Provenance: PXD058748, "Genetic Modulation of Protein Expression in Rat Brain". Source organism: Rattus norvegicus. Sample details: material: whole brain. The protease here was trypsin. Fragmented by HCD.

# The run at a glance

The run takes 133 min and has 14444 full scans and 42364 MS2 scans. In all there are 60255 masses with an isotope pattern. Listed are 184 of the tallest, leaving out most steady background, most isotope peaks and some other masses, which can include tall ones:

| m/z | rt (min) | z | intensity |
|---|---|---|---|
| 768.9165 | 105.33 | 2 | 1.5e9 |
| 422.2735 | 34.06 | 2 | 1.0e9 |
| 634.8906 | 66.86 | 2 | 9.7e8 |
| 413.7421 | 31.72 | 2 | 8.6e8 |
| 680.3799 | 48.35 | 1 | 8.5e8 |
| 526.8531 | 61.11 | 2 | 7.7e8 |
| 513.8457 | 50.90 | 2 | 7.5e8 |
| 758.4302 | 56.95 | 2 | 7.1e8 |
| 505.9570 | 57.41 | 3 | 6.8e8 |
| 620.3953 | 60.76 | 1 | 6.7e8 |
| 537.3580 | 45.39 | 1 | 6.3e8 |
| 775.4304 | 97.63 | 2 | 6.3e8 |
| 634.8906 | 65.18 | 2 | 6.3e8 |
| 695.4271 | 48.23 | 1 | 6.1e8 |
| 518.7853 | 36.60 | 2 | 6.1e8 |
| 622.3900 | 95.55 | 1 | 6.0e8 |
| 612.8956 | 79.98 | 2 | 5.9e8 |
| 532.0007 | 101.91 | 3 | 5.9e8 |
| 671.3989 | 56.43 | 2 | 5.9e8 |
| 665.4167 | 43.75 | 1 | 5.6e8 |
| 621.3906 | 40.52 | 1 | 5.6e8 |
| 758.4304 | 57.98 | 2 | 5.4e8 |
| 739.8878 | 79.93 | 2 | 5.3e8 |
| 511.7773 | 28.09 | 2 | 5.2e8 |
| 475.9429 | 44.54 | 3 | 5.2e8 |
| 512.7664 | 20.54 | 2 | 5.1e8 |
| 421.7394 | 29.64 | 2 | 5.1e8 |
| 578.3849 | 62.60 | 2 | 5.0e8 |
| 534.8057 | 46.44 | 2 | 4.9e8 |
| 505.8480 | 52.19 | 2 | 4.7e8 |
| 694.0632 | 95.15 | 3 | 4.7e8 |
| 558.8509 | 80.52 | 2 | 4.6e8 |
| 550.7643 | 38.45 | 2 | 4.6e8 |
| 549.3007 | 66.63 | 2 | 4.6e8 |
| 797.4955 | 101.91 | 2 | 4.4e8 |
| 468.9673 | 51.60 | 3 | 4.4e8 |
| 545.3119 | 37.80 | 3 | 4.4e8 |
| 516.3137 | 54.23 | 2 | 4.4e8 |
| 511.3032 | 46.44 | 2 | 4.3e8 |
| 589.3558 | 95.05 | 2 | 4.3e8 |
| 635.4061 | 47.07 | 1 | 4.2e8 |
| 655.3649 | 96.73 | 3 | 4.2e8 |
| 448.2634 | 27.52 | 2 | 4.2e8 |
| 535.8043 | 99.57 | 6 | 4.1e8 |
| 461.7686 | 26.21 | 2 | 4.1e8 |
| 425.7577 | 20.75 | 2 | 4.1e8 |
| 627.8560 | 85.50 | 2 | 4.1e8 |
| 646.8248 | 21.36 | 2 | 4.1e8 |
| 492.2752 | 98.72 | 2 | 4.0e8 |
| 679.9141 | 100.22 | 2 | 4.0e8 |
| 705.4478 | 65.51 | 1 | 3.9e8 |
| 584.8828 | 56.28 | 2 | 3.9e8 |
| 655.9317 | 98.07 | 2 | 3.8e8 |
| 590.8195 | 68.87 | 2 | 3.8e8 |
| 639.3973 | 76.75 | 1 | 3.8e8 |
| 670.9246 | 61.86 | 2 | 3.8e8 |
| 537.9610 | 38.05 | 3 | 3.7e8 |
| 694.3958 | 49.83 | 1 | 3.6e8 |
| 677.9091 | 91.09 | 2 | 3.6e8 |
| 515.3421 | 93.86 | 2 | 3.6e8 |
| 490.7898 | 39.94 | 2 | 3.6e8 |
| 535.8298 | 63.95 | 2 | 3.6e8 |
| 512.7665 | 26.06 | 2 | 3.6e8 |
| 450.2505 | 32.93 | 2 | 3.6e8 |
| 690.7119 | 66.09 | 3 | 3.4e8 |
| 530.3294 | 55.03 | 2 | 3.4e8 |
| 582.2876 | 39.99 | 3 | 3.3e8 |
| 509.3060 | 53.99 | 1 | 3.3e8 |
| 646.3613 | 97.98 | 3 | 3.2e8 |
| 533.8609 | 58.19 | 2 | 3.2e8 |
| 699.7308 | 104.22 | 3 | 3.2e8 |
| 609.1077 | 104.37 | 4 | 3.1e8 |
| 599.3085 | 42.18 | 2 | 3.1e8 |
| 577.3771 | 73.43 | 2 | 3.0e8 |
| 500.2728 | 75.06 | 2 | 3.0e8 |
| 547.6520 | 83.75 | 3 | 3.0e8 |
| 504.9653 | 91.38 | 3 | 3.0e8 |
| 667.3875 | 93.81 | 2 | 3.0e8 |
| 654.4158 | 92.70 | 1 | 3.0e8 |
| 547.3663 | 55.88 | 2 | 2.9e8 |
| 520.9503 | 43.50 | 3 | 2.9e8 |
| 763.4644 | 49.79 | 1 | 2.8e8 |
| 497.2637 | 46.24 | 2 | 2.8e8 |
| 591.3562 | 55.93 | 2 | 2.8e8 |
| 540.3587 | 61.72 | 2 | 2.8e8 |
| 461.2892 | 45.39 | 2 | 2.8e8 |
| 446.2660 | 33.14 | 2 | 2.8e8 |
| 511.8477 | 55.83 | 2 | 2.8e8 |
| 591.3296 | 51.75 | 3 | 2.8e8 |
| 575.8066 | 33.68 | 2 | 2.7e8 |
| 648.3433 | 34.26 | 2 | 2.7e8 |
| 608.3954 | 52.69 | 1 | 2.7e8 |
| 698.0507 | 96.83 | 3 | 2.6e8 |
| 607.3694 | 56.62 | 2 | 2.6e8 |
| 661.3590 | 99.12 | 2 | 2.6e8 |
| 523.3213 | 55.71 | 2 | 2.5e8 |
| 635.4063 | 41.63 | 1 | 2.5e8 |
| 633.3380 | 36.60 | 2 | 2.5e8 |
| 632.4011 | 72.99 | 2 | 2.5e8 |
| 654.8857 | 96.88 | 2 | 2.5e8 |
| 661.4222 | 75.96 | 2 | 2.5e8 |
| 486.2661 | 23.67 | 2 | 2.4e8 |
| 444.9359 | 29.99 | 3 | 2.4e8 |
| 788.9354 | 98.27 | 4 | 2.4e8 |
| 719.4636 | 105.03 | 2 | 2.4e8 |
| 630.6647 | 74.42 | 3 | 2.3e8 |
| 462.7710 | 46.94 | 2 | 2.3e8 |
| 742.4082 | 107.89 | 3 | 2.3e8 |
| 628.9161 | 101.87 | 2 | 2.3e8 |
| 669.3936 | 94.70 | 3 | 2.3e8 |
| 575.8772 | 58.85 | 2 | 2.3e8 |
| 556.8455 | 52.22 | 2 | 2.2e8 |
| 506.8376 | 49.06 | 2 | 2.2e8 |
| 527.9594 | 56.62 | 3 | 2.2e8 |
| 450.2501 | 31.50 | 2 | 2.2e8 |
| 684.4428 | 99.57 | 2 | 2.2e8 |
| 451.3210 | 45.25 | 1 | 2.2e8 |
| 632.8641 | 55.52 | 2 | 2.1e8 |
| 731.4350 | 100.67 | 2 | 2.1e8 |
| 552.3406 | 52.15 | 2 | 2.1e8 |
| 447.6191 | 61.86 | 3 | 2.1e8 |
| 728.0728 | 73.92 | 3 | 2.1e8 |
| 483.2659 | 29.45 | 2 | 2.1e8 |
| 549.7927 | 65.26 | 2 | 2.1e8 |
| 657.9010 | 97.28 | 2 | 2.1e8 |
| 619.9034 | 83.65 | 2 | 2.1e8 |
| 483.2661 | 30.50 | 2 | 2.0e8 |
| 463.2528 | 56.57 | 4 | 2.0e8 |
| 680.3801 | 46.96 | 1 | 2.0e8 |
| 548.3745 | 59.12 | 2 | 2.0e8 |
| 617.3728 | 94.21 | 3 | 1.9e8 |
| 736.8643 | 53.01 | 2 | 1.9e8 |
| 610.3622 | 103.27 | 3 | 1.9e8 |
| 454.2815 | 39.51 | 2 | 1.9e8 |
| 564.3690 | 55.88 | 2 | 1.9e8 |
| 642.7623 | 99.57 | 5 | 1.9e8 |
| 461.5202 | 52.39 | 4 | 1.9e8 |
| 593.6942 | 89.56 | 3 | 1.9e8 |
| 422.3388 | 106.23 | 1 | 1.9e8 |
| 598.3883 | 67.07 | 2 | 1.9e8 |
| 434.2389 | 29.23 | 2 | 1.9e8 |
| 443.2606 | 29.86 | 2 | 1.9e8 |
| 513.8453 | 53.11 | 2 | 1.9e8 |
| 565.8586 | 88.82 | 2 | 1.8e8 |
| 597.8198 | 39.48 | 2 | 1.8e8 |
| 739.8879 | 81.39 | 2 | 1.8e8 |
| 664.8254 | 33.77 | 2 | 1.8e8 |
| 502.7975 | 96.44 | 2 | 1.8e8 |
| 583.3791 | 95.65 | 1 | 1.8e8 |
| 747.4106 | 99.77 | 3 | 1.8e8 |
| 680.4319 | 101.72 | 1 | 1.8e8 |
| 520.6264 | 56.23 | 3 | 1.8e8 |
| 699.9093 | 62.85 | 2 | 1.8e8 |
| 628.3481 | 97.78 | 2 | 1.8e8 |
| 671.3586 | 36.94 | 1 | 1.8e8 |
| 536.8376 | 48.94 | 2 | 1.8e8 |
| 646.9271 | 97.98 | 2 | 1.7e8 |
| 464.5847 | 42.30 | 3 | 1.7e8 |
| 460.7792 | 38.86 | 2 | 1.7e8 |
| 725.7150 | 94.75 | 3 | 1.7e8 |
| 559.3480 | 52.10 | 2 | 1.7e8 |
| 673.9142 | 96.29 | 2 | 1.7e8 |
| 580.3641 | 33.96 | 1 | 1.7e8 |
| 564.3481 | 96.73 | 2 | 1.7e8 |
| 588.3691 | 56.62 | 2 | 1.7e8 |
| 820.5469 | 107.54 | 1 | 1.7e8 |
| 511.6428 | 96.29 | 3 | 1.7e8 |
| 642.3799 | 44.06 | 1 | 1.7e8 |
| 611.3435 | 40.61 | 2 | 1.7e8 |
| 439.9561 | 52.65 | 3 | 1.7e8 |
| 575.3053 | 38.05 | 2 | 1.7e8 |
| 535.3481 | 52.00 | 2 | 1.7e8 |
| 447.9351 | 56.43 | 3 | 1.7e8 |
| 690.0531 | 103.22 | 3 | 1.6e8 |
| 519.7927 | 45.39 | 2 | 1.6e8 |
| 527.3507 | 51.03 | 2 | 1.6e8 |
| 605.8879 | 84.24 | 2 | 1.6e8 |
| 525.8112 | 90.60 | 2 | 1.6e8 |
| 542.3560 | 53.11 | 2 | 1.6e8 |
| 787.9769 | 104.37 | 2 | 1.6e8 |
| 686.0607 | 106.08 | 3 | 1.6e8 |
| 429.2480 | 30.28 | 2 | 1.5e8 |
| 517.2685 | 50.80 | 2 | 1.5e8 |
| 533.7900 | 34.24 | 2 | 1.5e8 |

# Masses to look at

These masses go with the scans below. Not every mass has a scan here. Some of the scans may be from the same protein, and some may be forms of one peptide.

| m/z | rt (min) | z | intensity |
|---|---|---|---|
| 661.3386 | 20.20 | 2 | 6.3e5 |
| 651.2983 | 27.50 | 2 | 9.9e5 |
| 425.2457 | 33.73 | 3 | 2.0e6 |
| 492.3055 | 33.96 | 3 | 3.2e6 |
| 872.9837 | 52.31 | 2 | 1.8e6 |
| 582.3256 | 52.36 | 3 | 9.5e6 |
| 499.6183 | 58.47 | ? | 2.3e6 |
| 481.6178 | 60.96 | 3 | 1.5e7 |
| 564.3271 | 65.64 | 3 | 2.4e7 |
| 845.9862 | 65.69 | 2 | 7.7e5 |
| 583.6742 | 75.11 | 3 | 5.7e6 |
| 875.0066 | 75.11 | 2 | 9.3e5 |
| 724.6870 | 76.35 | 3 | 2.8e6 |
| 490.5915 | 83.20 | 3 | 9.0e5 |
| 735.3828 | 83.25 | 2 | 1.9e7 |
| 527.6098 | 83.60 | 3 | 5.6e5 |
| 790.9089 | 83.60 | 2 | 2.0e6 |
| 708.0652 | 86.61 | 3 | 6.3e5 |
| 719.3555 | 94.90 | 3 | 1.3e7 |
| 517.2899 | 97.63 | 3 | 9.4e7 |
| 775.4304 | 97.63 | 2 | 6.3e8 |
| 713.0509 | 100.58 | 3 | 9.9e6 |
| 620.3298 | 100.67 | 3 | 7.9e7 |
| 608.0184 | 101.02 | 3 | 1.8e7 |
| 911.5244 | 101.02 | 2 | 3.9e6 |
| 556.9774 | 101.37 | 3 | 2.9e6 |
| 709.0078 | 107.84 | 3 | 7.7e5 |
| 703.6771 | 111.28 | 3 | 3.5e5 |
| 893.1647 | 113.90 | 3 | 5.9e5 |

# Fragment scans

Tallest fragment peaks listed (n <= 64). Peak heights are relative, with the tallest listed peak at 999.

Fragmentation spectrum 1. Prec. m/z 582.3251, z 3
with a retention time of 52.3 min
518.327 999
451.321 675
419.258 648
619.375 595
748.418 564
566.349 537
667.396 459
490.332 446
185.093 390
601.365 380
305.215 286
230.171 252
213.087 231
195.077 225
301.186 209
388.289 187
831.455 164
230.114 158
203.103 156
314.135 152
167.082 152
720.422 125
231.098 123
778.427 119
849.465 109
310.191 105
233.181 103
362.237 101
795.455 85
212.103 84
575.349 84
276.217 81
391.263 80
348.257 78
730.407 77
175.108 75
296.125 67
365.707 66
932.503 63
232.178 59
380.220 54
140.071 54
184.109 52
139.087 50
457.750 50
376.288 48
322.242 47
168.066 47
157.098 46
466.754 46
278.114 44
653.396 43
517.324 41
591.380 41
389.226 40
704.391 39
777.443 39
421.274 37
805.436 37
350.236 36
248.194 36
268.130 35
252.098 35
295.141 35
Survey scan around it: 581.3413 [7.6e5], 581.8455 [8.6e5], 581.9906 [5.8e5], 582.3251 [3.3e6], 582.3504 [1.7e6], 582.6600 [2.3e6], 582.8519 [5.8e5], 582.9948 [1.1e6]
Best candidate: [TMTpro]-GGVTETTQTDK[TMTpro]
How sure: 99%
Ions assigned: 451.321 (y1), 566.349 (y2), 667.396 (y3), 795.455 (y4), 362.237 (b1), 419.258 (b2), 518.327 (b3), 619.375 (b4), 748.418 (b5), 849.465 (b6), 777.443 (y4-H2O), 778.427 (y4-NH3), 389.226 (y4-H2O^2+), 601.365 (b4-H2O), 730.407 (b5-H2O), 831.455 (b6-H2O), 932.503 (b7-H2O), 391.263 (a2), 490.332 (a3), 591.380 (a4), 720.422 (a5), 157.098 (int. GV), 175.108 (int. TT-CO), 185.093 (int. TT-H2O), 203.103 (int. TT), 212.103 (int. TQ-H2O), 213.087 (int. TE-H2O), 230.114 (int. TQ), 231.098 (int. TE), 305.215 (tag ion)

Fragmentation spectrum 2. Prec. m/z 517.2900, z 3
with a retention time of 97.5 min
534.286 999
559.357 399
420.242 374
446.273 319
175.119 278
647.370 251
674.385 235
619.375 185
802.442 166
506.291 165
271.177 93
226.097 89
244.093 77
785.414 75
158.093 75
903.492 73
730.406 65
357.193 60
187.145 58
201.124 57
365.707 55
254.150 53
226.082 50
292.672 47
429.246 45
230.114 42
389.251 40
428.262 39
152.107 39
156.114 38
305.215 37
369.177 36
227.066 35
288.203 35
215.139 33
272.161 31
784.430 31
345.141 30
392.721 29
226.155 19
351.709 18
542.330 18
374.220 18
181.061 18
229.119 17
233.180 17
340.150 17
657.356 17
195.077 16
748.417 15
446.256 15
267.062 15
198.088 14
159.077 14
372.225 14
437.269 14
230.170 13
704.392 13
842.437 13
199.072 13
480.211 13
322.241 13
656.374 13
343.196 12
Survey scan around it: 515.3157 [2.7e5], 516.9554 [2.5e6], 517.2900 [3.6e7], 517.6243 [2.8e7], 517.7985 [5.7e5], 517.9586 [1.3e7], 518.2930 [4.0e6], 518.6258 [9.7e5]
Best candidate: [TMTpro]-DNLTQDLGTLR
How sure: 99%
Ions assigned: 175.119 (y1), 288.203 (y2), 389.251 (y3), 446.273 (y4), 559.357 (y5), 674.385 (y6), 802.442 (y7), 903.492 (y8), 420.242 (b1), 534.286 (b2), 647.370 (b3), 748.417 (b4), 158.093 (y1-NH3), 271.177 (y2-NH3), 372.225 (y3-NH3), 428.262 (y4-H2O), 429.246 (y4-NH3), 542.330 (y5-NH3), 656.374 (y6-H2O), 657.356 (y6-NH3), 784.430 (y7-H2O), 785.414 (y7-NH3), 392.721 (y7-H2O^2+), 730.406 (b4-H2O), 506.291 (a2), 619.375 (a3), 159.077 (int. GT), 187.145 (int. LT-CO), 201.124 (int. DL-CO), 215.139 (int. LT), 229.119 (int. DL), 230.114 (int. TQ), 244.093 (int. QD), 254.150 (int. LGT-H2O), 272.161 (int. LGT), 343.196 (int. LTQ), 345.141 (int. TQD), 305.215 (tag ion)

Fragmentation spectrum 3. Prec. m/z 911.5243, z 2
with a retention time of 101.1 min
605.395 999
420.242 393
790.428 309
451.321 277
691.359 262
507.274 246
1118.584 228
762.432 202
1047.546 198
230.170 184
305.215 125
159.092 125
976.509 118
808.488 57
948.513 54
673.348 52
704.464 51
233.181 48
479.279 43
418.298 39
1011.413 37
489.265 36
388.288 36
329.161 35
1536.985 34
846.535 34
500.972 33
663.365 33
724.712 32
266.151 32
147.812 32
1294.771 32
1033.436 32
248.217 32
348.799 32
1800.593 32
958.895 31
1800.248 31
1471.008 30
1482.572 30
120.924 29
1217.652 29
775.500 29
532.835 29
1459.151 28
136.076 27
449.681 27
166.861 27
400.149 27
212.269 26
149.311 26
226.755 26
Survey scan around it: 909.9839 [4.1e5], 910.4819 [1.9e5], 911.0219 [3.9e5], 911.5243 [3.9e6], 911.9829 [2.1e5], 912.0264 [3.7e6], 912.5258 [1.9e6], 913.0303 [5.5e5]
Best candidate: [TMTpro]-DSPSVWAAVPGK[TMTpro]
How sure: 99%
Ions assigned: 451.321 (y1), 605.395 (y3), 704.464 (y4), 775.500 (y5), 846.535 (y6), 420.242 (b1), 507.274 (b2), 691.359 (b4), 790.428 (b5), 976.509 (b6), 1047.546 (b7), 1118.584 (b8), 1217.652 (b9), 489.265 (b2-H2O), 673.348 (b4-H2O), 479.279 (a2), 663.365 (a4), 762.432 (a5), 948.513 (a6), 329.161 (int. WAA), 159.092 (Imm-W), 305.215 (tag ion)

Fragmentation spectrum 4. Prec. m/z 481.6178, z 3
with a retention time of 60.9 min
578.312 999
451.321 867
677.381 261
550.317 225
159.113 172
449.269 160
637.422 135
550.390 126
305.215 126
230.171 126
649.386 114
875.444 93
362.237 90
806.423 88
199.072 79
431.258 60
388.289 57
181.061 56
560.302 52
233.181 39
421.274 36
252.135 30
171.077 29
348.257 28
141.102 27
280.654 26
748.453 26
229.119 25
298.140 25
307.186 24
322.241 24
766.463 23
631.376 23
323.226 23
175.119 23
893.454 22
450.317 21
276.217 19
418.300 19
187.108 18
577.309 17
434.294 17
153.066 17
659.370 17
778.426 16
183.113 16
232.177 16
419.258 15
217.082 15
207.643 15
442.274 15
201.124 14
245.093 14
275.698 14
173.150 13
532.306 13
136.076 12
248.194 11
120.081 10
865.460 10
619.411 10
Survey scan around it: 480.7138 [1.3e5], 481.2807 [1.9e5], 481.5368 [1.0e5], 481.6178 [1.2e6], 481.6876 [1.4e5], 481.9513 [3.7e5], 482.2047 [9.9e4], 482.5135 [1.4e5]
Best candidate: [TMTpro]-GSEVESVK[TMTpro]
How sure: 99%
Ions assigned: 451.321 (y1), 550.390 (y2), 275.698 (y2^2+), 637.422 (y3), 766.463 (y4), 362.237 (b1), 449.269 (b2), 578.312 (b3), 677.381 (b4), 806.423 (b5), 893.454 (b6), 434.294 (y1-NH3), 619.411 (y3-H2O), 748.453 (y4-H2O), 532.306 (y7-H2O^2+), 431.258 (b2-H2O), 560.302 (b3-H2O), 659.370 (b4-H2O), 875.444 (b6-H2O), 421.274 (a2), 550.317 (a3), 649.386 (a4), 778.426 (a5), 865.460 (a6), 159.113 (int. SV-CO), 187.108 (int. SV), 199.072 (int. SE-H2O), 201.124 (int. EV-CO), 217.082 (int. SE), 229.119 (int. EV), 305.215 (tag ion)

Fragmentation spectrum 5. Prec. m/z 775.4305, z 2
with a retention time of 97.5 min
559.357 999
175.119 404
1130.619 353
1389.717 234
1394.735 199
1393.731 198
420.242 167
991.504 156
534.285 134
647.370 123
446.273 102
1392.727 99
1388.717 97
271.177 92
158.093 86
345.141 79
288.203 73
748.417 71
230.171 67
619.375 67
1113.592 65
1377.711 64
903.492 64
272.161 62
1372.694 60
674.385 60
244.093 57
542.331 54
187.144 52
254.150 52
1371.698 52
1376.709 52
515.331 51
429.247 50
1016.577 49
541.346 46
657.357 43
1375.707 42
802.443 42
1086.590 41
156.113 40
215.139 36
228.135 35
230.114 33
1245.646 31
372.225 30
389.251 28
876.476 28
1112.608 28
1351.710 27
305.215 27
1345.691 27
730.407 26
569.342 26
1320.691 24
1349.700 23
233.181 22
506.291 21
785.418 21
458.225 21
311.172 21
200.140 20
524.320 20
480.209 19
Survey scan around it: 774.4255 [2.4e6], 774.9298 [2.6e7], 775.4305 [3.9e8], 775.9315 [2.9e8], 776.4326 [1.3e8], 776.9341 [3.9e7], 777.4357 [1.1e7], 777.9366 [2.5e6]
The same neutral mass as scan 2, at another charge and at about the same time. The peaks in common include scan 2's y1, y2, y3, y4, y5, y6, y7 and y8.
Best candidate: [TMTpro]-DNLTQDLGTLR
How sure: 99%
Ions assigned: 175.119 (y1), 288.203 (y2), 389.251 (y3), 446.273 (y4), 559.357 (y5), 674.385 (y6), 802.443 (y7), 903.492 (y8), 1016.577 (y9), 1130.619 (y10), 420.242 (b1), 534.285 (b2), 647.370 (b3), 748.417 (b4), 876.476 (b5), 991.504 (b6), 158.093 (y1-NH3), 271.177 (y2-NH3), 372.225 (y3-NH3), 429.247 (y4-NH3), 541.346 (y5-H2O), 542.331 (y5-NH3), 657.357 (y6-NH3), 785.418 (y7-NH3), 1112.608 (y10-H2O), 1113.592 (y10-NH3), 730.407 (b4-H2O), 506.291 (a2), 619.375 (a3), 187.144 (int. LT-CO), 200.140 (int. NL-CO), 215.139 (int. LT), 228.135 (int. NL), 230.114 (int. TQ), 244.093 (int. QD), 254.150 (int. LGT-H2O), 272.161 (int. LGT), 345.141 (int. TQD), 458.225 (int. LTQD), 305.215 (tag ion)

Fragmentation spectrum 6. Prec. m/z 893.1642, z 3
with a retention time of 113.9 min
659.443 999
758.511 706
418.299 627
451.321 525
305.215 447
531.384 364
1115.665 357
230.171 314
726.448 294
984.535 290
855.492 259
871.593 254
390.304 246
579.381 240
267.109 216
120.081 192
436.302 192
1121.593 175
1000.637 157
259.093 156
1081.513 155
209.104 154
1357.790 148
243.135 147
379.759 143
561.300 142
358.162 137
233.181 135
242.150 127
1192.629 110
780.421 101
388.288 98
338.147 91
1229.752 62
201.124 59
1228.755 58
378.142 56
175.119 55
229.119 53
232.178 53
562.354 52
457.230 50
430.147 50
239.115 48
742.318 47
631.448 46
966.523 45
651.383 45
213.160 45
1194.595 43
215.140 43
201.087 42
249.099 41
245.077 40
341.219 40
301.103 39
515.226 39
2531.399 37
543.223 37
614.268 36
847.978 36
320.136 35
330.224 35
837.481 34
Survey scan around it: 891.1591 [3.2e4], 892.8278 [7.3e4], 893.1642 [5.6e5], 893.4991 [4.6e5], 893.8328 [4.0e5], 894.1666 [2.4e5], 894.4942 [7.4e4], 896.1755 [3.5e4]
Best candidate: [TMTpro]-LLQVLEDLEQAHEEFQK[TMTpro]
How sure: 99%
Ions assigned: 451.321 (y1), 579.381 (y2), 726.448 (y3), 855.492 (y4), 984.535 (y5), 1121.593 (y6), 561.300 (y6^2+), 1192.629 (y7), 418.299 (b1), 531.384 (b2), 659.443 (b3), 758.511 (b4), 871.593 (b5), 1000.637 (b6), 1115.665 (b7), 1228.755 (b8), 1357.790 (b9), 562.354 (y2-NH3), 837.481 (y4-H2O), 966.523 (y5-H2O), 390.304 (a1), 631.448 (a3), 201.124 (int. DL-CO), 209.104 (int. AH), 213.160 (int. VL), 215.140 (int. LE-CO), 229.119 (int. DL), 239.115 (int. HE-CO), 242.150 (int. LQ), 243.135 (int. LE), 245.077 (int. ED), 249.099 (int. HE-H2O), 259.093 (int. EE), 267.109 (int. HE), 320.136 (int. AHE-H2O), 338.147 (int. AHE), 341.219 (int. LQV), 358.162 (int. LED), 457.230 (int. VLED), 543.223 (int. HEEF), 120.081 (Imm-F), 305.215 (tag ion), 1229.752 (b8 iso1)

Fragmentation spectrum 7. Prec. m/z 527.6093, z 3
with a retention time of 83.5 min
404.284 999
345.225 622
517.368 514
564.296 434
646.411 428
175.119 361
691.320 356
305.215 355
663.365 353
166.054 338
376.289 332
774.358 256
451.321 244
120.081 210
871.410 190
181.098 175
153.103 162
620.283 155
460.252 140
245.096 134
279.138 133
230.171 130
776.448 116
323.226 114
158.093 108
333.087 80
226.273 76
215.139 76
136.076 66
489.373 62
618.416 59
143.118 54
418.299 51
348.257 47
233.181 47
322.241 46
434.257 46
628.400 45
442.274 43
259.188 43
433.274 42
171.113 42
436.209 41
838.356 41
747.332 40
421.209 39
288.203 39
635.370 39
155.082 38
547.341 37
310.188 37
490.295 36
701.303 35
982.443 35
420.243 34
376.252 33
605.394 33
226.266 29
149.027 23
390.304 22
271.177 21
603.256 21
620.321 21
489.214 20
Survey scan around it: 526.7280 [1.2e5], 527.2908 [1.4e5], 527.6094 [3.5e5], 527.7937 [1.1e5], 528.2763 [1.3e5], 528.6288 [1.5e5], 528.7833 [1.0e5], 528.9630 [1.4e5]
Best candidate: [TMTpro]-VIEPM[Oxidation]AC[Carbamidomethyl]DGLR
How sure: 99%
Ions assigned: 175.119 (y1), 288.203 (y2), 345.225 (y3), 460.252 (y4), 620.283 (y5), 691.320 (y6), 838.356 (y7), 404.284 (b1), 517.368 (b2), 646.411 (b3), 158.093 (y1-NH3), 271.177 (y2-NH3), 603.256 (y5-NH3), 774.358 (y7-CH4SO), 871.410 (y8-CH4SO), 628.400 (b3-H2O), 376.289 (a1), 489.373 (a2), 618.416 (a3), 143.118 (int. GL-CO), 171.113 (int. GL), 245.096 (int. PM[Oxidation]), 333.087 (int. C[Carbamidomethyl]DG), 305.215 (tag ion)

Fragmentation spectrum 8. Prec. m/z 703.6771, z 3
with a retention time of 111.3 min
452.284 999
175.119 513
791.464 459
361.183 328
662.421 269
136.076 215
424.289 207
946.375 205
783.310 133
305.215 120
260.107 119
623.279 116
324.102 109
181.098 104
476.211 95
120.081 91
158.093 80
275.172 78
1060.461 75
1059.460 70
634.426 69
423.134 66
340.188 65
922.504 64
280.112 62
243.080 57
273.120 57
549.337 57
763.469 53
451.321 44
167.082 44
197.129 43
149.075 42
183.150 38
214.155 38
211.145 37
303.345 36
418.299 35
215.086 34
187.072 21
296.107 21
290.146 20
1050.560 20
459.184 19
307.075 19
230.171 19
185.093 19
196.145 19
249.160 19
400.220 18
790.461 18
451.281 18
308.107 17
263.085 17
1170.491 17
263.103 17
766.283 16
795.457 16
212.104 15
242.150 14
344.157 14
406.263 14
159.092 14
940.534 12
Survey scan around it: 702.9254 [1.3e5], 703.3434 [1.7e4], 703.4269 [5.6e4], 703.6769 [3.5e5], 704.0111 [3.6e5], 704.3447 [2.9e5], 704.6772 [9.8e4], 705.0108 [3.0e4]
Best candidate: [TMTpro]-FPLEMQIYC[Carbamidomethyl]FDADR
How sure: 99%
Ions assigned: 175.119 (y1), 290.146 (y2), 361.183 (y3), 181.098 (y3^2+), 476.211 (y4), 623.279 (y5), 783.310 (y6), 946.375 (y7), 1059.460 (y8), 452.284 (b1), 549.337 (b2), 662.421 (b3), 791.464 (b4), 922.504 (b5), 1050.560 (b6), 158.093 (y1-NH3), 273.120 (y2-NH3), 344.157 (y3-NH3), 459.184 (y4-NH3), 766.283 (y6-NH3), 1170.491 (y9-NH3), 424.289 (a1), 634.426 (a3), 763.469 (a4), 183.150 (int. PL-CO), 187.072 (int. DA), 211.145 (int. PL), 214.155 (int. QI-CO), 242.150 (int. QI), 260.107 (int. MQ), 263.103 (int. FD), 280.112 (int. C[Carbamidomethyl]F-CO), 296.107 (int. YC[Carbamidomethyl]-CO), 308.107 (int. C[Carbamidomethyl]F), 324.102 (int. YC[Carbamidomethyl]), 340.188 (int. PLE), 423.134 (int. C[Carbamidomethyl]FD), 120.081 (Imm-F), 136.076 (Imm-Y), 305.215 (tag ion), 1060.461 (y8 iso1)

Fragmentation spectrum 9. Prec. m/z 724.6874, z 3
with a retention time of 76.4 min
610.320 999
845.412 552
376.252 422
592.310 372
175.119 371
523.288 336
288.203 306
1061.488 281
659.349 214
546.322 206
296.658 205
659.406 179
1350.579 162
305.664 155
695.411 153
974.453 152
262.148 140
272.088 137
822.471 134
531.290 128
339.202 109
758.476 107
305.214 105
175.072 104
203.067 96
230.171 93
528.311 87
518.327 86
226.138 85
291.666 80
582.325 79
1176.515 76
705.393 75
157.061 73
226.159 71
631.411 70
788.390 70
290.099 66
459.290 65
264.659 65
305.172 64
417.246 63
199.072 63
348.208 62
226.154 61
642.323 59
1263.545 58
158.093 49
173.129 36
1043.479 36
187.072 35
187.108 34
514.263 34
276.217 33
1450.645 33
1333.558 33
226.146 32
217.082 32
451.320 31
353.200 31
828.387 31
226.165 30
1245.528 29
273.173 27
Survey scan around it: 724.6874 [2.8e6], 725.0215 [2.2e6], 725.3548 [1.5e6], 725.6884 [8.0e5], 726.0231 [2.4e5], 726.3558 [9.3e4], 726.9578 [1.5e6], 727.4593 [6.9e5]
Best candidate: [TMTpro]-AM[Oxidation]SLVSSDSEGEQNELR
How sure: 99%
Ions assigned: 175.119 (y1), 288.203 (y2), 417.246 (y3), 531.290 (y4), 659.349 (y5), 788.390 (y6), 845.412 (y7), 974.453 (y8), 1061.488 (y9), 1176.515 (y10), 1263.545 (y11), 1350.579 (y12), 376.252 (b1), 523.288 (b2), 610.320 (b3), 822.471 (b5), 158.093 (y1-NH3), 514.263 (y4-NH3), 642.323 (y5-NH3), 828.387 (y7-NH3), 1043.479 (y9-H2O), 1245.528 (y11-H2O), 1333.558 (y12-NH3), 459.290 (b2-CH4SO), 546.322 (b3-CH4SO), 592.310 (b3-H2O), 659.406 (b4-CH4SO), 705.393 (b4-H2O), 758.476 (b5-CH4SO), 582.325 (a3), 157.061 (int. SS-H2O), 175.072 (int. SS), 187.072 (int. EG), 187.108 (int. VS), 199.072 (int. SE-H2O), 203.067 (int. SD), 217.082 (int. SE), 272.088 (int. SSD-H2O), 290.099 (int. SSD), 305.214 (tag ion)

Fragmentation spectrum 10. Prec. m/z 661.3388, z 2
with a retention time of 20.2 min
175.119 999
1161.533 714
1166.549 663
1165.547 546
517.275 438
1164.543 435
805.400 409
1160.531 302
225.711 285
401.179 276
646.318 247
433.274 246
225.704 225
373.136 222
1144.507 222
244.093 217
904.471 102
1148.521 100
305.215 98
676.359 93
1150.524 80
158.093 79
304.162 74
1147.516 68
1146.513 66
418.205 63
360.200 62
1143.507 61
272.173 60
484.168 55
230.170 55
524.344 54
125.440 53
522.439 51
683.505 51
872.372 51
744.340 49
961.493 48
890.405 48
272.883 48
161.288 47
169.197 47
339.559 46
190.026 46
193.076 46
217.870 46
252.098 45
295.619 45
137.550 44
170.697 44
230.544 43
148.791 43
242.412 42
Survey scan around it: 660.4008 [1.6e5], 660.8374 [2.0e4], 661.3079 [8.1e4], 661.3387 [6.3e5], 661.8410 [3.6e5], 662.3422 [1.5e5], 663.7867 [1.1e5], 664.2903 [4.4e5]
Best candidate: [TMTpro]-QNEEVNER
How sure: 99%
Ions assigned: 175.119 (y1), 304.162 (y2), 418.205 (y3), 517.275 (y4), 646.318 (y5), 433.274 (b1), 676.359 (b3), 805.400 (b4), 904.471 (b5), 158.093 (y1-NH3), 401.179 (y3-NH3), 872.372 (y7-NH3), 373.136 (int. NEE), 305.215 (tag ion)

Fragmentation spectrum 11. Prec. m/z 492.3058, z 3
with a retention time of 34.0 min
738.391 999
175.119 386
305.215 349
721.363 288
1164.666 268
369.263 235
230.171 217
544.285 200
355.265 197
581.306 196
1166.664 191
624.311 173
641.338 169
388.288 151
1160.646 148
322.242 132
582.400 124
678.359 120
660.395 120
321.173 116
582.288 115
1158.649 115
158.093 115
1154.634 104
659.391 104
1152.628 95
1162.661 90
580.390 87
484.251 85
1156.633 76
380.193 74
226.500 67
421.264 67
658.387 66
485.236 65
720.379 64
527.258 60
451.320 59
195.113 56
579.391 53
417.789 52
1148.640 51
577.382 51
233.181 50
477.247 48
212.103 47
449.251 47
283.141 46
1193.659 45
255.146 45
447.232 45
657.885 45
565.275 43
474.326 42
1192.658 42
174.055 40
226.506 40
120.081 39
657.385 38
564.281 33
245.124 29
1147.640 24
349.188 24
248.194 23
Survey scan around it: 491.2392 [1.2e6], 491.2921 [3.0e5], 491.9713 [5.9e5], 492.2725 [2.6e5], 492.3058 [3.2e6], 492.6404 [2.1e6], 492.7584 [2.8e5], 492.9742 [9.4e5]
Best candidate: [TMTpro]-K[TMTpro]PPPGGASR
How sure: 99%
Ions assigned: 175.119 (y1), 447.232 (y5), 544.285 (y6), 641.338 (y7), 321.173 (y7^2+), 738.391 (y8), 369.263 (b1^2+), 417.789 (b2^2+), 158.093 (y1-NH3), 245.124 (y2-NH3), 527.258 (y6-NH3), 624.311 (y7-NH3), 720.379 (y8-H2O), 721.363 (y8-NH3), 212.103 (int. PGG), 283.141 (int. PGGA), 349.188 (int. PPPG), 380.193 (int. PPGGA), 477.247 (int. PPPGGA), 305.215 (tag ion)

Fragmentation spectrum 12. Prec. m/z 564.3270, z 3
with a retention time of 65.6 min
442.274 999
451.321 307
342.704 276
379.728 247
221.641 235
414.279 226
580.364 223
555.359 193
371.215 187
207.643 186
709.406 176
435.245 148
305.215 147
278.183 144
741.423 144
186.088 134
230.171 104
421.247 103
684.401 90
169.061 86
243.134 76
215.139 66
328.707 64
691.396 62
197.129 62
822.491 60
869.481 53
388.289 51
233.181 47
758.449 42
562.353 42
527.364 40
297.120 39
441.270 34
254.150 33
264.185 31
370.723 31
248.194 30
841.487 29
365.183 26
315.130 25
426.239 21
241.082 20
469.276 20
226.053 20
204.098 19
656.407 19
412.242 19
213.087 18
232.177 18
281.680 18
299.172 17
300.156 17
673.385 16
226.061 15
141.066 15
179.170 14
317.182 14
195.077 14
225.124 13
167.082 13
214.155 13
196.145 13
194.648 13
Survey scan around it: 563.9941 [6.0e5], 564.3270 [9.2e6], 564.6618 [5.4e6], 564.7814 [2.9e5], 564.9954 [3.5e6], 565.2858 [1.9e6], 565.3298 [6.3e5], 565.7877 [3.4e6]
Best candidate: [TMTpro]-HLEGQLEEK[TMTpro]
How sure: 99%
Ions assigned: 451.321 (y1), 580.364 (y2), 709.406 (y3), 822.491 (y4), 442.274 (b1), 221.641 (b1^2+), 555.359 (b2), 278.183 (b2^2+), 684.401 (b3), 342.704 (b3^2+), 741.423 (b4), 371.215 (b4^2+), 869.481 (b5), 435.245 (b5^2+), 562.353 (y2-H2O), 281.680 (y2-H2O^2+), 691.396 (y3-H2O), 426.239 (b5-H2O^2+), 414.279 (a1), 527.364 (a2), 656.407 (a3), 841.487 (a5), 186.088 (int. GQ), 215.139 (int. LE-CO), 225.124 (int. LE-H2O), 243.134 (int. LE), 297.120 (int. EGQ-H2O), 299.172 (int. GQL), 300.156 (int. LEG), 315.130 (int. EGQ), 305.215 (tag ion)

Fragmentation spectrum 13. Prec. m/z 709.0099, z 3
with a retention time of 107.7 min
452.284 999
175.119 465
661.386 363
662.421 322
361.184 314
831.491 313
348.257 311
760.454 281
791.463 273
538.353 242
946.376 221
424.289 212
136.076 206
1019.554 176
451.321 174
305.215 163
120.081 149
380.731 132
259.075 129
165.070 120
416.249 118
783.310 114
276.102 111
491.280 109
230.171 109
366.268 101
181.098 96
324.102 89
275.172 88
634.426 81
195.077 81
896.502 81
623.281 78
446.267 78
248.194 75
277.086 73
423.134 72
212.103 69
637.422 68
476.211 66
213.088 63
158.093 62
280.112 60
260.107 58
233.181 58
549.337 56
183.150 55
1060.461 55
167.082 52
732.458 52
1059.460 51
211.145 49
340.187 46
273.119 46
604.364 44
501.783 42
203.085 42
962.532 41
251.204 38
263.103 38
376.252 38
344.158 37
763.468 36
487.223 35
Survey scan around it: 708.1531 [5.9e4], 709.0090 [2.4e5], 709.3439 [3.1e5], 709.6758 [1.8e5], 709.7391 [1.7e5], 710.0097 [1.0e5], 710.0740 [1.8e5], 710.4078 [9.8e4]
Relative to scan 8, this peptide measures about 16.00 Da heavier. Shared peaks include that scan's y1, y3, y3^2+, y4, y5, y6, y7 and y8.
Best candidate: [TMTpro]-FPLEM[Oxidation]QIYC[Carbamidomethyl]FDADR
How sure: 99%
Ions assigned: 175.119 (y1), 361.184 (y3), 181.098 (y3^2+), 476.211 (y4), 623.281 (y5), 783.310 (y6), 946.376 (y7), 1059.460 (y8), 452.284 (b1), 549.337 (b2), 662.421 (b3), 791.463 (b4), 158.093 (y1-NH3), 273.119 (y2-NH3), 344.158 (y3-NH3), 424.289 (a1), 634.426 (a3), 763.468 (a4), 183.150 (int. PL-CO), 211.145 (int. PL), 259.075 (int. EM[Oxidation]-H2O), 263.103 (int. FD), 276.102 (int. M[Oxidation]Q), 277.086 (int. EM[Oxidation]), 324.102 (int. YC[Carbamidomethyl]), 340.187 (int. PLE), 423.134 (int. C[Carbamidomethyl]FD), 487.223 (int. PLEM[Oxidation]), 120.081 (Imm-F), 136.076 (Imm-Y), 305.215 (tag ion), 1060.461 (y8 iso1)
Another precursor seems to contribute: [TMTpro]-ADIGVAMGIVGSDVSK[TMTpro] (3+, m/z 709.74): 451.321 (y1), 491.280 (b2), 538.353 (y2), 604.364 (b3), 637.422 (y3), 661.386 (b4), 760.454 (b5), 831.491 (b6), 896.502 (y6), 962.532 (b7), 1019.554 (b8)

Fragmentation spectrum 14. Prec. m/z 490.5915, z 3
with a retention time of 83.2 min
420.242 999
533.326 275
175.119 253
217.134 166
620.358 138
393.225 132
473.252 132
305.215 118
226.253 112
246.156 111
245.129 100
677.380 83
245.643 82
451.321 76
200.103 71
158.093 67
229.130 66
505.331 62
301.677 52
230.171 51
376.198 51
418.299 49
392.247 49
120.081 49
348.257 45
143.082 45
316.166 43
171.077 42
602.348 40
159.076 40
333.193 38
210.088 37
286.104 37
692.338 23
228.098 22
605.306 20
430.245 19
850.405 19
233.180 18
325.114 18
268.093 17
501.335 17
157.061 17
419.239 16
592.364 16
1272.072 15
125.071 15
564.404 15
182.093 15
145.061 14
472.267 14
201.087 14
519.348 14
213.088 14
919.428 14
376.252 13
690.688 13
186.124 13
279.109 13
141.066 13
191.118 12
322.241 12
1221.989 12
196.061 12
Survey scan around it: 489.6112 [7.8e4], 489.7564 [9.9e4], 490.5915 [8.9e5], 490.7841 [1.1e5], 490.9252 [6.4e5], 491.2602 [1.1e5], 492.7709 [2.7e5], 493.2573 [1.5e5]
Best candidate: [TMTpro]-DISGTSDPFAR
How sure: 99%
Ions assigned: 175.119 (y1), 246.156 (y2), 393.225 (y3), 245.643 (y4^2+), 605.306 (y5), 692.338 (y6), 850.405 (y8), 420.242 (b1), 533.326 (b2), 620.358 (b3), 677.380 (b4), 158.093 (y1-NH3), 229.130 (y2-NH3), 376.198 (y3-NH3), 472.267 (y4-H2O), 473.252 (y4-NH3), 919.428 (y9-H2O), 602.348 (b3-H2O), 392.247 (a1), 505.331 (a2), 592.364 (a3), 141.066 (int. GT-H2O), 145.061 (int. SG), 159.076 (int. GT), 213.088 (int. DP), 217.134 (int. PF-CO), 245.129 (int. PF), 316.166 (int. PFA), 120.081 (Imm-F), 305.215 (tag ion)

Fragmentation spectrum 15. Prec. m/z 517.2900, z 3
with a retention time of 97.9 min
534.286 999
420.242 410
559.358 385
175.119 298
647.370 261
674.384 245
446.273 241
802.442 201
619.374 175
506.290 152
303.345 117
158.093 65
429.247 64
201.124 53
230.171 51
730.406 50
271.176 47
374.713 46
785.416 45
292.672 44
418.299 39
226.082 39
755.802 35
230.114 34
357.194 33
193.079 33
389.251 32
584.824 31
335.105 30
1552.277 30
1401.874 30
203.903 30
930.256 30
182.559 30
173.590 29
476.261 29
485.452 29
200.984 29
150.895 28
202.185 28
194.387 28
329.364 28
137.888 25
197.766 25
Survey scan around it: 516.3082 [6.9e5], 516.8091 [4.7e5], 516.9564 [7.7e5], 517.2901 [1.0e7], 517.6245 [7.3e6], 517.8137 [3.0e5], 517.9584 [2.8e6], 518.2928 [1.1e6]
Same precursor as scan 2 and at about the same time. The peaks in common include scan 2's b2, b3, y1, y3, y4, y5, y6 and y7.
Best candidate: [TMTpro]-DNLTQDLGTLR
How sure: 99%
Ions assigned: 175.119 (y1), 389.251 (y3), 446.273 (y4), 559.358 (y5), 674.384 (y6), 802.442 (y7), 420.242 (b1), 534.286 (b2), 647.370 (b3), 158.093 (y1-NH3), 271.176 (y2-NH3), 429.247 (y4-NH3), 785.416 (y7-NH3), 730.406 (b4-H2O), 506.290 (a2), 619.374 (a3), 230.114 (int. TQ)

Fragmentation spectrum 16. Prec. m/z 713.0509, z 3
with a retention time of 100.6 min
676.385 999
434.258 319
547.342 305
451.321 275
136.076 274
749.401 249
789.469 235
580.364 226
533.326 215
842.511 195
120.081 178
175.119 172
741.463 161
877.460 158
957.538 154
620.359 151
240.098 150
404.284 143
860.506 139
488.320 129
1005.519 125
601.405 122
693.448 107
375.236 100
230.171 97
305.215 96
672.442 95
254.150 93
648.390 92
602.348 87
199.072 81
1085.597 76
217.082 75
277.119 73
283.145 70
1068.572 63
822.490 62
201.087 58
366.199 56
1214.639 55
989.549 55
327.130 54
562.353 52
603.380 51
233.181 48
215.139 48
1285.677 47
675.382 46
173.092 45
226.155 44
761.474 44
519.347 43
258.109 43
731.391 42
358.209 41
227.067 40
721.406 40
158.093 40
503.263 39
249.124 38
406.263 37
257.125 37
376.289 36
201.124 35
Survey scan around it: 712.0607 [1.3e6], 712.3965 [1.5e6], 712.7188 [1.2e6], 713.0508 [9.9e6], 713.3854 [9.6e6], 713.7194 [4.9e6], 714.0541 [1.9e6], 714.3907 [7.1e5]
Best candidate: [TMTpro]-VESEQQYFEIEK[TMTpro]
How sure: 99%
Ions assigned: 451.321 (y1), 580.364 (y2), 693.448 (y3), 822.490 (y4), 404.284 (b1), 533.326 (b2), 620.359 (b3), 749.401 (b4), 877.460 (b5), 1005.519 (b6), 562.353 (y2-H2O), 602.348 (b3-H2O), 731.391 (b4-H2O), 376.289 (a1), 721.406 (a4), 120.081 (Imm-F), 136.076 (Imm-Y), 305.215 (tag ion)

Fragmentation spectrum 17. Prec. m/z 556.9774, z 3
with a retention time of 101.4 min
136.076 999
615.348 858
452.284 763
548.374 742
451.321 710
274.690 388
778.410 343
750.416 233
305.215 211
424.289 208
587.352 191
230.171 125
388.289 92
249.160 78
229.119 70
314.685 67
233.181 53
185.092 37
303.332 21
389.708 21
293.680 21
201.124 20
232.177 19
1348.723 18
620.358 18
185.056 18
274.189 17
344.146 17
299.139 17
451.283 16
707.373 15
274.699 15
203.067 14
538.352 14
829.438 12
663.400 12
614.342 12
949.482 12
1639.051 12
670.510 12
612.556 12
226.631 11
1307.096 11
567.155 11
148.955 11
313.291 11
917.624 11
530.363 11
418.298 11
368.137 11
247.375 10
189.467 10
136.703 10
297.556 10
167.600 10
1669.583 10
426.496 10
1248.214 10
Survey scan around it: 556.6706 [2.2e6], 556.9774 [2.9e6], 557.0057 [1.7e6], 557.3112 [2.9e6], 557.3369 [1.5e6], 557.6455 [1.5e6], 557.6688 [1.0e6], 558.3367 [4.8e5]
Best candidate: [TMTpro]-FYYIDDPK[TMTpro]
How sure: 95%
Ions assigned: 451.321 (y1), 548.374 (y2), 274.690 (y2^2+), 663.400 (y3), 452.284 (b1), 615.348 (b2), 778.410 (b3), 530.363 (y2-H2O), 424.289 (a1), 587.352 (a2), 750.416 (a3), 201.124 (int. ID-CO), 229.119 (int. ID), 344.146 (int. IDD), 136.076 (Imm-Y), 305.215 (tag ion)

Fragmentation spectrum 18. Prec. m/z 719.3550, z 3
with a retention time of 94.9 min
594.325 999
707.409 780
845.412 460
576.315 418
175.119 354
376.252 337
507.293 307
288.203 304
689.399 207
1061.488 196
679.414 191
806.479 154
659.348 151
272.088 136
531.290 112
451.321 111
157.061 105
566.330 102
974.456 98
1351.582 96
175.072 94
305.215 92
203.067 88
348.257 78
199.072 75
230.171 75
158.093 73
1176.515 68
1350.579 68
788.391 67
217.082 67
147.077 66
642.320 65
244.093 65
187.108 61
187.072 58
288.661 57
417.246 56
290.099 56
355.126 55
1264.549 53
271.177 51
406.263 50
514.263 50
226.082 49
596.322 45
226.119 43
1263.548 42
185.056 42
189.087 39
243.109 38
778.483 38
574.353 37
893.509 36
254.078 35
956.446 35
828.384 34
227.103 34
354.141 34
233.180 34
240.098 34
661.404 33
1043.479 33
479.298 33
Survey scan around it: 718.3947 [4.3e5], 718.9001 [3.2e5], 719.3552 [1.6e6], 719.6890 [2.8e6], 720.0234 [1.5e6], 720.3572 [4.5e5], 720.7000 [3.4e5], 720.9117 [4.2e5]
Compared with scan 9, this peptide measures about 16.00 Da lighter. The peaks in common include scan 9's y5, y6, y7, y8, y9, y10, y11 and y12. Shifted by that mass: scan 9's b2 to 507.293, b3 to 594.325, b5 to 806.479.
Best candidate: [TMTpro]-AMSLVSSDSEGEQNELR
How sure: 99%
Ions assigned: 175.119 (y1), 288.203 (y2), 417.246 (y3), 531.290 (y4), 659.348 (y5), 788.391 (y6), 845.412 (y7), 974.456 (y8), 1061.488 (y9), 1176.515 (y10), 1263.548 (y11), 1350.579 (y12), 376.252 (b1), 507.293 (b2), 594.325 (b3), 707.409 (b4), 806.479 (b5), 893.509 (b6), 158.093 (y1-NH3), 271.177 (y2-NH3), 514.263 (y4-NH3), 642.320 (y5-NH3), 828.384 (y7-NH3), 956.446 (y8-H2O), 1043.479 (y9-H2O), 576.315 (b3-H2O), 689.399 (b4-H2O), 348.257 (a1), 479.298 (a2), 566.330 (a3), 679.414 (a4), 778.483 (a5), 147.077 (int. SS-CO), 157.061 (int. SS-H2O), 175.072 (int. SS), 185.056 (int. SD-H2O), 187.072 (int. EG), 187.108 (int. VS), 189.087 (int. SE-CO), 199.072 (int. SE-H2O), 203.067 (int. SD), 217.082 (int. SE), 226.082 (int. NE-H2O), 243.109 (int. QN), 244.093 (int. NE), 272.088 (int. SSD-H2O), 290.099 (int. SSD), 305.215 (tag ion), 1264.549 (y11 iso1), 1351.582 (y12 iso1)

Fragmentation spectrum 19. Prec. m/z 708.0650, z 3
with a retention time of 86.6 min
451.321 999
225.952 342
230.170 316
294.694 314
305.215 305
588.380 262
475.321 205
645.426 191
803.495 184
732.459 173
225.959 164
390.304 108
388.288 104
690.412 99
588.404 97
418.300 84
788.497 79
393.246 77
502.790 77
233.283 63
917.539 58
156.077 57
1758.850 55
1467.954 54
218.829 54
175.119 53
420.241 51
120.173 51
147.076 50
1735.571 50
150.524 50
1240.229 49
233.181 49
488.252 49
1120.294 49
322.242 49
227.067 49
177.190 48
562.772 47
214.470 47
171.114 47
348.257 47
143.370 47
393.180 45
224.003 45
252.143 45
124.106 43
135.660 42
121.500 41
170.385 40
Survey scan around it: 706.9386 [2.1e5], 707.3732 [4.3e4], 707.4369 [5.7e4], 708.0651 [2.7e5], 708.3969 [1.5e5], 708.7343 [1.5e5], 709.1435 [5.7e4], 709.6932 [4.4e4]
Best candidate: [TMTpro]-LGLGSANSSQDSLHK[TMTpro]
How sure: 99%
Ions assigned: 451.321 (y1), 588.380 (y2), 294.694 (y2^2+), 788.497 (y4), 418.300 (b1), 475.321 (b2), 588.404 (b3), 645.426 (b4), 732.459 (b5), 803.495 (b6), 917.539 (b7), 390.304 (a1), 171.114 (int. GL), 305.215 (tag ion)

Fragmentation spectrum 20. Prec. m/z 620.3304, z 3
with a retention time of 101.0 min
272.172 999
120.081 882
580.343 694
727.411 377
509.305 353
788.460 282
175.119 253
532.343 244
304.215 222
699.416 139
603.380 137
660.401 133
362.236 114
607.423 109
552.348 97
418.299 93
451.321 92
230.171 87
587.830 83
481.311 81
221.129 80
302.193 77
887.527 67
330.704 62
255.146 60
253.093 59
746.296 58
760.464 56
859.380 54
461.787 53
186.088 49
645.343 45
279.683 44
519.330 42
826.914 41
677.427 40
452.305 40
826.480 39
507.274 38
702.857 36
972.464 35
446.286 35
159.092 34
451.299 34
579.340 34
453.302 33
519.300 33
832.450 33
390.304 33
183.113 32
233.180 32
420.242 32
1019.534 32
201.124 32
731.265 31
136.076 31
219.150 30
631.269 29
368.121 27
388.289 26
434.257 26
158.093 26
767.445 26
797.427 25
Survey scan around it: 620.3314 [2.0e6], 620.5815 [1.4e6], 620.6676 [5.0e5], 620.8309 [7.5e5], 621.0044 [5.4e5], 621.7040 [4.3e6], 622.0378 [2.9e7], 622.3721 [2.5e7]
Best candidate: [TMTpro]-LNAGQVLLDEDDPR
How sure: 90%
Ions assigned: 175.119 (y1), 272.172 (y2), 631.269 (y5), 746.296 (y6), 859.380 (y7), 972.464 (y8), 418.299 (b1), 532.343 (b2), 603.380 (b3), 660.401 (b4), 788.460 (b5), 887.527 (b6), 158.093 (y1-NH3), 255.146 (y2-NH3), 390.304 (a1), 760.464 (a5)

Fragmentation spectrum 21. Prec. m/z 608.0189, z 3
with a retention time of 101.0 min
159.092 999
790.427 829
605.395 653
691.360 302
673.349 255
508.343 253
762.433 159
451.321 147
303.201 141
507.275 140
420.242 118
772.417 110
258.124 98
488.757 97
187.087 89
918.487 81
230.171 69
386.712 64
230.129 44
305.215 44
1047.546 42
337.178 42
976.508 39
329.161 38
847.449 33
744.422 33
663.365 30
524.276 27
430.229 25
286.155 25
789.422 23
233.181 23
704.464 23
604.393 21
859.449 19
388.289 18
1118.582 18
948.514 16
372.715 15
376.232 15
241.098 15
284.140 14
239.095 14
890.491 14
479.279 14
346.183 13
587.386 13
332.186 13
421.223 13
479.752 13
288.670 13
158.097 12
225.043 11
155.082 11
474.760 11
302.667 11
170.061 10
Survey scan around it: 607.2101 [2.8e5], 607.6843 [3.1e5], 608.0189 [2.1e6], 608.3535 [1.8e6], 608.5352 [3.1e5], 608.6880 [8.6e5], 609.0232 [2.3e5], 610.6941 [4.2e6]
Same neutral mass as scan 3, in a different charge state and at about the same time. The peaks in common include scan 3's b4, b5, b6, b7, b8, y1, y3 and y4.
Best candidate: [TMTpro]-DSPSVWAAVPGK[TMTpro]
How sure: 99%
Ions assigned: 451.321 (y1), 508.343 (y2), 605.395 (y3), 303.201 (y3^2+), 704.464 (y4), 420.242 (b1), 507.275 (b2), 691.360 (b4), 790.427 (b5), 976.508 (b6), 1047.546 (b7), 1118.582 (b8), 587.386 (y3-H2O), 673.349 (b4-H2O), 772.417 (b5-H2O), 479.279 (a2), 663.365 (a4), 762.433 (a5), 948.514 (a6), 155.082 (int. PG), 230.129 (int. WA-CO), 258.124 (int. WA), 286.155 (int. VW), 329.161 (int. WAA), 159.092 (Imm-W), 305.215 (tag ion)

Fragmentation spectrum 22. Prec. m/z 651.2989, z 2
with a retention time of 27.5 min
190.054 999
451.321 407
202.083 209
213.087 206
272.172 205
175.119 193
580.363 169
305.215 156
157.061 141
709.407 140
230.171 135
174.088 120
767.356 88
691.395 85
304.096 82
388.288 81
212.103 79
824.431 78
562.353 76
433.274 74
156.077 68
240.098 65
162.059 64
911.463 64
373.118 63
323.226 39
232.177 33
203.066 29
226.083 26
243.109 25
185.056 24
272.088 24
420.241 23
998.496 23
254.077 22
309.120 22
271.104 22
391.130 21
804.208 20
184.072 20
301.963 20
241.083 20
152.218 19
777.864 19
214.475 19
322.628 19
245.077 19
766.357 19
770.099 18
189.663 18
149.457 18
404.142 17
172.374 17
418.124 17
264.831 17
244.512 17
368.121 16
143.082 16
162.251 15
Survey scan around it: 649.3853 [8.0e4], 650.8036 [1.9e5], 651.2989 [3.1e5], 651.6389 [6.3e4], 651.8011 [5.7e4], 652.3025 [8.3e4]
Best candidate: [Acetyl]-M[Oxidation]NSSDEEK[TMTpro]
How sure: 95%
Ions assigned: 451.321 (y1), 580.363 (y2), 709.407 (y3), 824.431 (y4), 911.463 (y5), 998.496 (y6), 190.054 (b1), 304.096 (b2), 391.130 (b3), 562.353 (y2-H2O), 691.395 (y3-H2O), 240.098 (b2-CH4SO), 373.118 (b3-H2O), 162.059 (a1), 174.088 (int. NS-CO), 184.072 (int. NS-H2O), 185.056 (int. SD-H2O), 202.083 (int. NS), 203.066 (int. SD), 245.077 (int. DE), 404.142 (int. NSSD), 305.215 (tag ion)

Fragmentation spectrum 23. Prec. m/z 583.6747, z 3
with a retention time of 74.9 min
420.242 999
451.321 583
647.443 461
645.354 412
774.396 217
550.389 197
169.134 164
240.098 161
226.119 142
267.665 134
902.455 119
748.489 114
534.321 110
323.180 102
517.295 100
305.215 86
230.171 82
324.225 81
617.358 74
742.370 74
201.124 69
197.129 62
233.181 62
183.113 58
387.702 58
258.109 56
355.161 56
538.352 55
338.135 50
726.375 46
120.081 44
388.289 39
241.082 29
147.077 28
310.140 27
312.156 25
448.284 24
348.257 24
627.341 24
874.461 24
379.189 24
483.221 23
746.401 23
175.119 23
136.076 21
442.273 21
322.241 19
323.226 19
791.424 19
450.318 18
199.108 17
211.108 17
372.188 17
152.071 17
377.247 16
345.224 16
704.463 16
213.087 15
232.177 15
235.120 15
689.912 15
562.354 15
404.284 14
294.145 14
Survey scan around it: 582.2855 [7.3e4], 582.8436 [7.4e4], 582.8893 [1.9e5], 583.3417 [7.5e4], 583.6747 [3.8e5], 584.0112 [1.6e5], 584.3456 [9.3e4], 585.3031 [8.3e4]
Best candidate: [TMTpro]-DPQEQVTPVK[TMTpro]
How sure: 99%
Ions assigned: 451.321 (y1), 550.389 (y2), 647.443 (y3), 324.225 (y3^2+), 748.489 (y4), 420.242 (b1), 517.295 (b2), 645.354 (b3), 774.396 (b4), 902.455 (b5), 627.341 (b3-H2O), 617.358 (a3), 746.401 (a4), 874.461 (a5), 169.134 (int. PV-CO), 183.113 (int. VT-H2O), 197.129 (int. PV), 199.108 (int. TP), 201.124 (int. VT), 226.119 (int. PQ), 240.098 (int. QE-H2O), 258.109 (int. QE), 355.161 (int. PQE), 483.221 (int. PQEQ), 305.215 (tag ion)

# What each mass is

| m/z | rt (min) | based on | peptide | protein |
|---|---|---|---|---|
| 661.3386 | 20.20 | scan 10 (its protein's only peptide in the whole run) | [TMTpro]-QNEEVNER | Fhod3 (rests on one peptide) |
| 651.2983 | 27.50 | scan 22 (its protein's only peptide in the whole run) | [Acetyl]-M[Oxidation]NSSDEEK[TMTpro] | Shtn1 (rests on one peptide) |
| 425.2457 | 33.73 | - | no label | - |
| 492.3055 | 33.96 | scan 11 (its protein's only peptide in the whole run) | [TMTpro]-K[TMTpro]PPPGGASR | Chrm4 (rests on one peptide) |
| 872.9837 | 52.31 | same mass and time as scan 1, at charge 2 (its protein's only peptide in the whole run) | [TMTpro]-GGVTETTQTDK[TMTpro] | Bag3 (rests on one peptide) |
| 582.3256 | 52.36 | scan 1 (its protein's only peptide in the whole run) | [TMTpro]-GGVTETTQTDK[TMTpro] | Bag3 (rests on one peptide) |
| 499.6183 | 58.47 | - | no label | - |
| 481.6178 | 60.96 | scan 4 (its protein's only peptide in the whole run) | [TMTpro]-GSEVESVK[TMTpro] | Prkacb (rests on one peptide) |
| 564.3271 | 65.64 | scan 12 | [TMTpro]-HLEGQLEEK[TMTpro] | Ppfia2 |
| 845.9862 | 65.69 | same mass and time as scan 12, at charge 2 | [TMTpro]-HLEGQLEEK[TMTpro] | Ppfia2 |
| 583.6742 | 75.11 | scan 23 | [TMTpro]-DPQEQVTPVK[TMTpro] | Itpr1 |
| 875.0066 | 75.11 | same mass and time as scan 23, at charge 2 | [TMTpro]-DPQEQVTPVK[TMTpro] | Itpr1 |
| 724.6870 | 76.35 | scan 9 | [TMTpro]-AM[Oxidation]SLVSSDSEGEQNELR | Itpr1 |
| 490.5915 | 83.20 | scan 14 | [TMTpro]-DISGTSDPFAR | Rasal1 |
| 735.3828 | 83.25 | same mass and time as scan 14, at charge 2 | [TMTpro]-DISGTSDPFAR | Rasal1 |
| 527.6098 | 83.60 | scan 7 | [TMTpro]-VIEPM[Oxidation]AC[Carbamidomethyl]DGLR | Atp2b2 |
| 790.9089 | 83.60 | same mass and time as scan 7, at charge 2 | [TMTpro]-VIEPM[Oxidation]AC[Carbamidomethyl]DGLR | Atp2b2 |
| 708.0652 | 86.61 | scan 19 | [TMTpro]-LGLGSANSSQDSLHK[TMTpro] | Ppfia2 |
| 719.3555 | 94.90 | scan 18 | [TMTpro]-AMSLVSSDSEGEQNELR | Itpr1 |
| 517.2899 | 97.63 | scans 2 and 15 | [TMTpro]-DNLTQDLGTLR | Gfap |
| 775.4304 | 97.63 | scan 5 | [TMTpro]-DNLTQDLGTLR | Gfap |
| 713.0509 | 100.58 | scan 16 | [TMTpro]-VESEQQYFEIEK[TMTpro] | Tpr |
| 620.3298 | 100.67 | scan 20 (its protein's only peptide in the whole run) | [TMTpro]-LNAGQVLLDEDDPR | Smg1 (rests on one peptide) |
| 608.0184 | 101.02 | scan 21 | [TMTpro]-DSPSVWAAVPGK[TMTpro] | Pfn1 |
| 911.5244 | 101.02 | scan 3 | [TMTpro]-DSPSVWAAVPGK[TMTpro] | Pfn1 |
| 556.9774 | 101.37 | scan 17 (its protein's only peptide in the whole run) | [TMTpro]-FYYIDDPK[TMTpro] | Complement C3 (A6KQR3) (rests on one peptide) |
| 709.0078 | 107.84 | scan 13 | [TMTpro]-FPLEM[Oxidation]QIYC[Carbamidomethyl]FDADR | Ptprz1 |
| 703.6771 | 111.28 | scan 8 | [TMTpro]-FPLEMQIYC[Carbamidomethyl]FDADR | Ptprz1 |
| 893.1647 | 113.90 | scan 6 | [TMTpro]-LLQVLEDLEQAHEEFQK[TMTpro] | Rasal1 |

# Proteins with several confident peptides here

- Scans 6 and 14: 2 peptides of RAS protein activator like 1 (Rasal1, D3ZHY9). These scans cover residues 149-159 and 783-799 of its 801 residues.
- Scans 9, 18 and 23: 2 peptides of Inositol 1,4,5-trisphosphate-gated calcium channel ITPR1 (Itpr1, P29994). These scans cover residues 793-802 and 2680-2696 of its 2750 residues.
- Scans 12 and 19: 2 peptides of PTPRF interacting protein alpha 2 (Ppfia2, A0A8I6AM56). These scans cover residues 440-448 and 813-827 of its 1261 residues.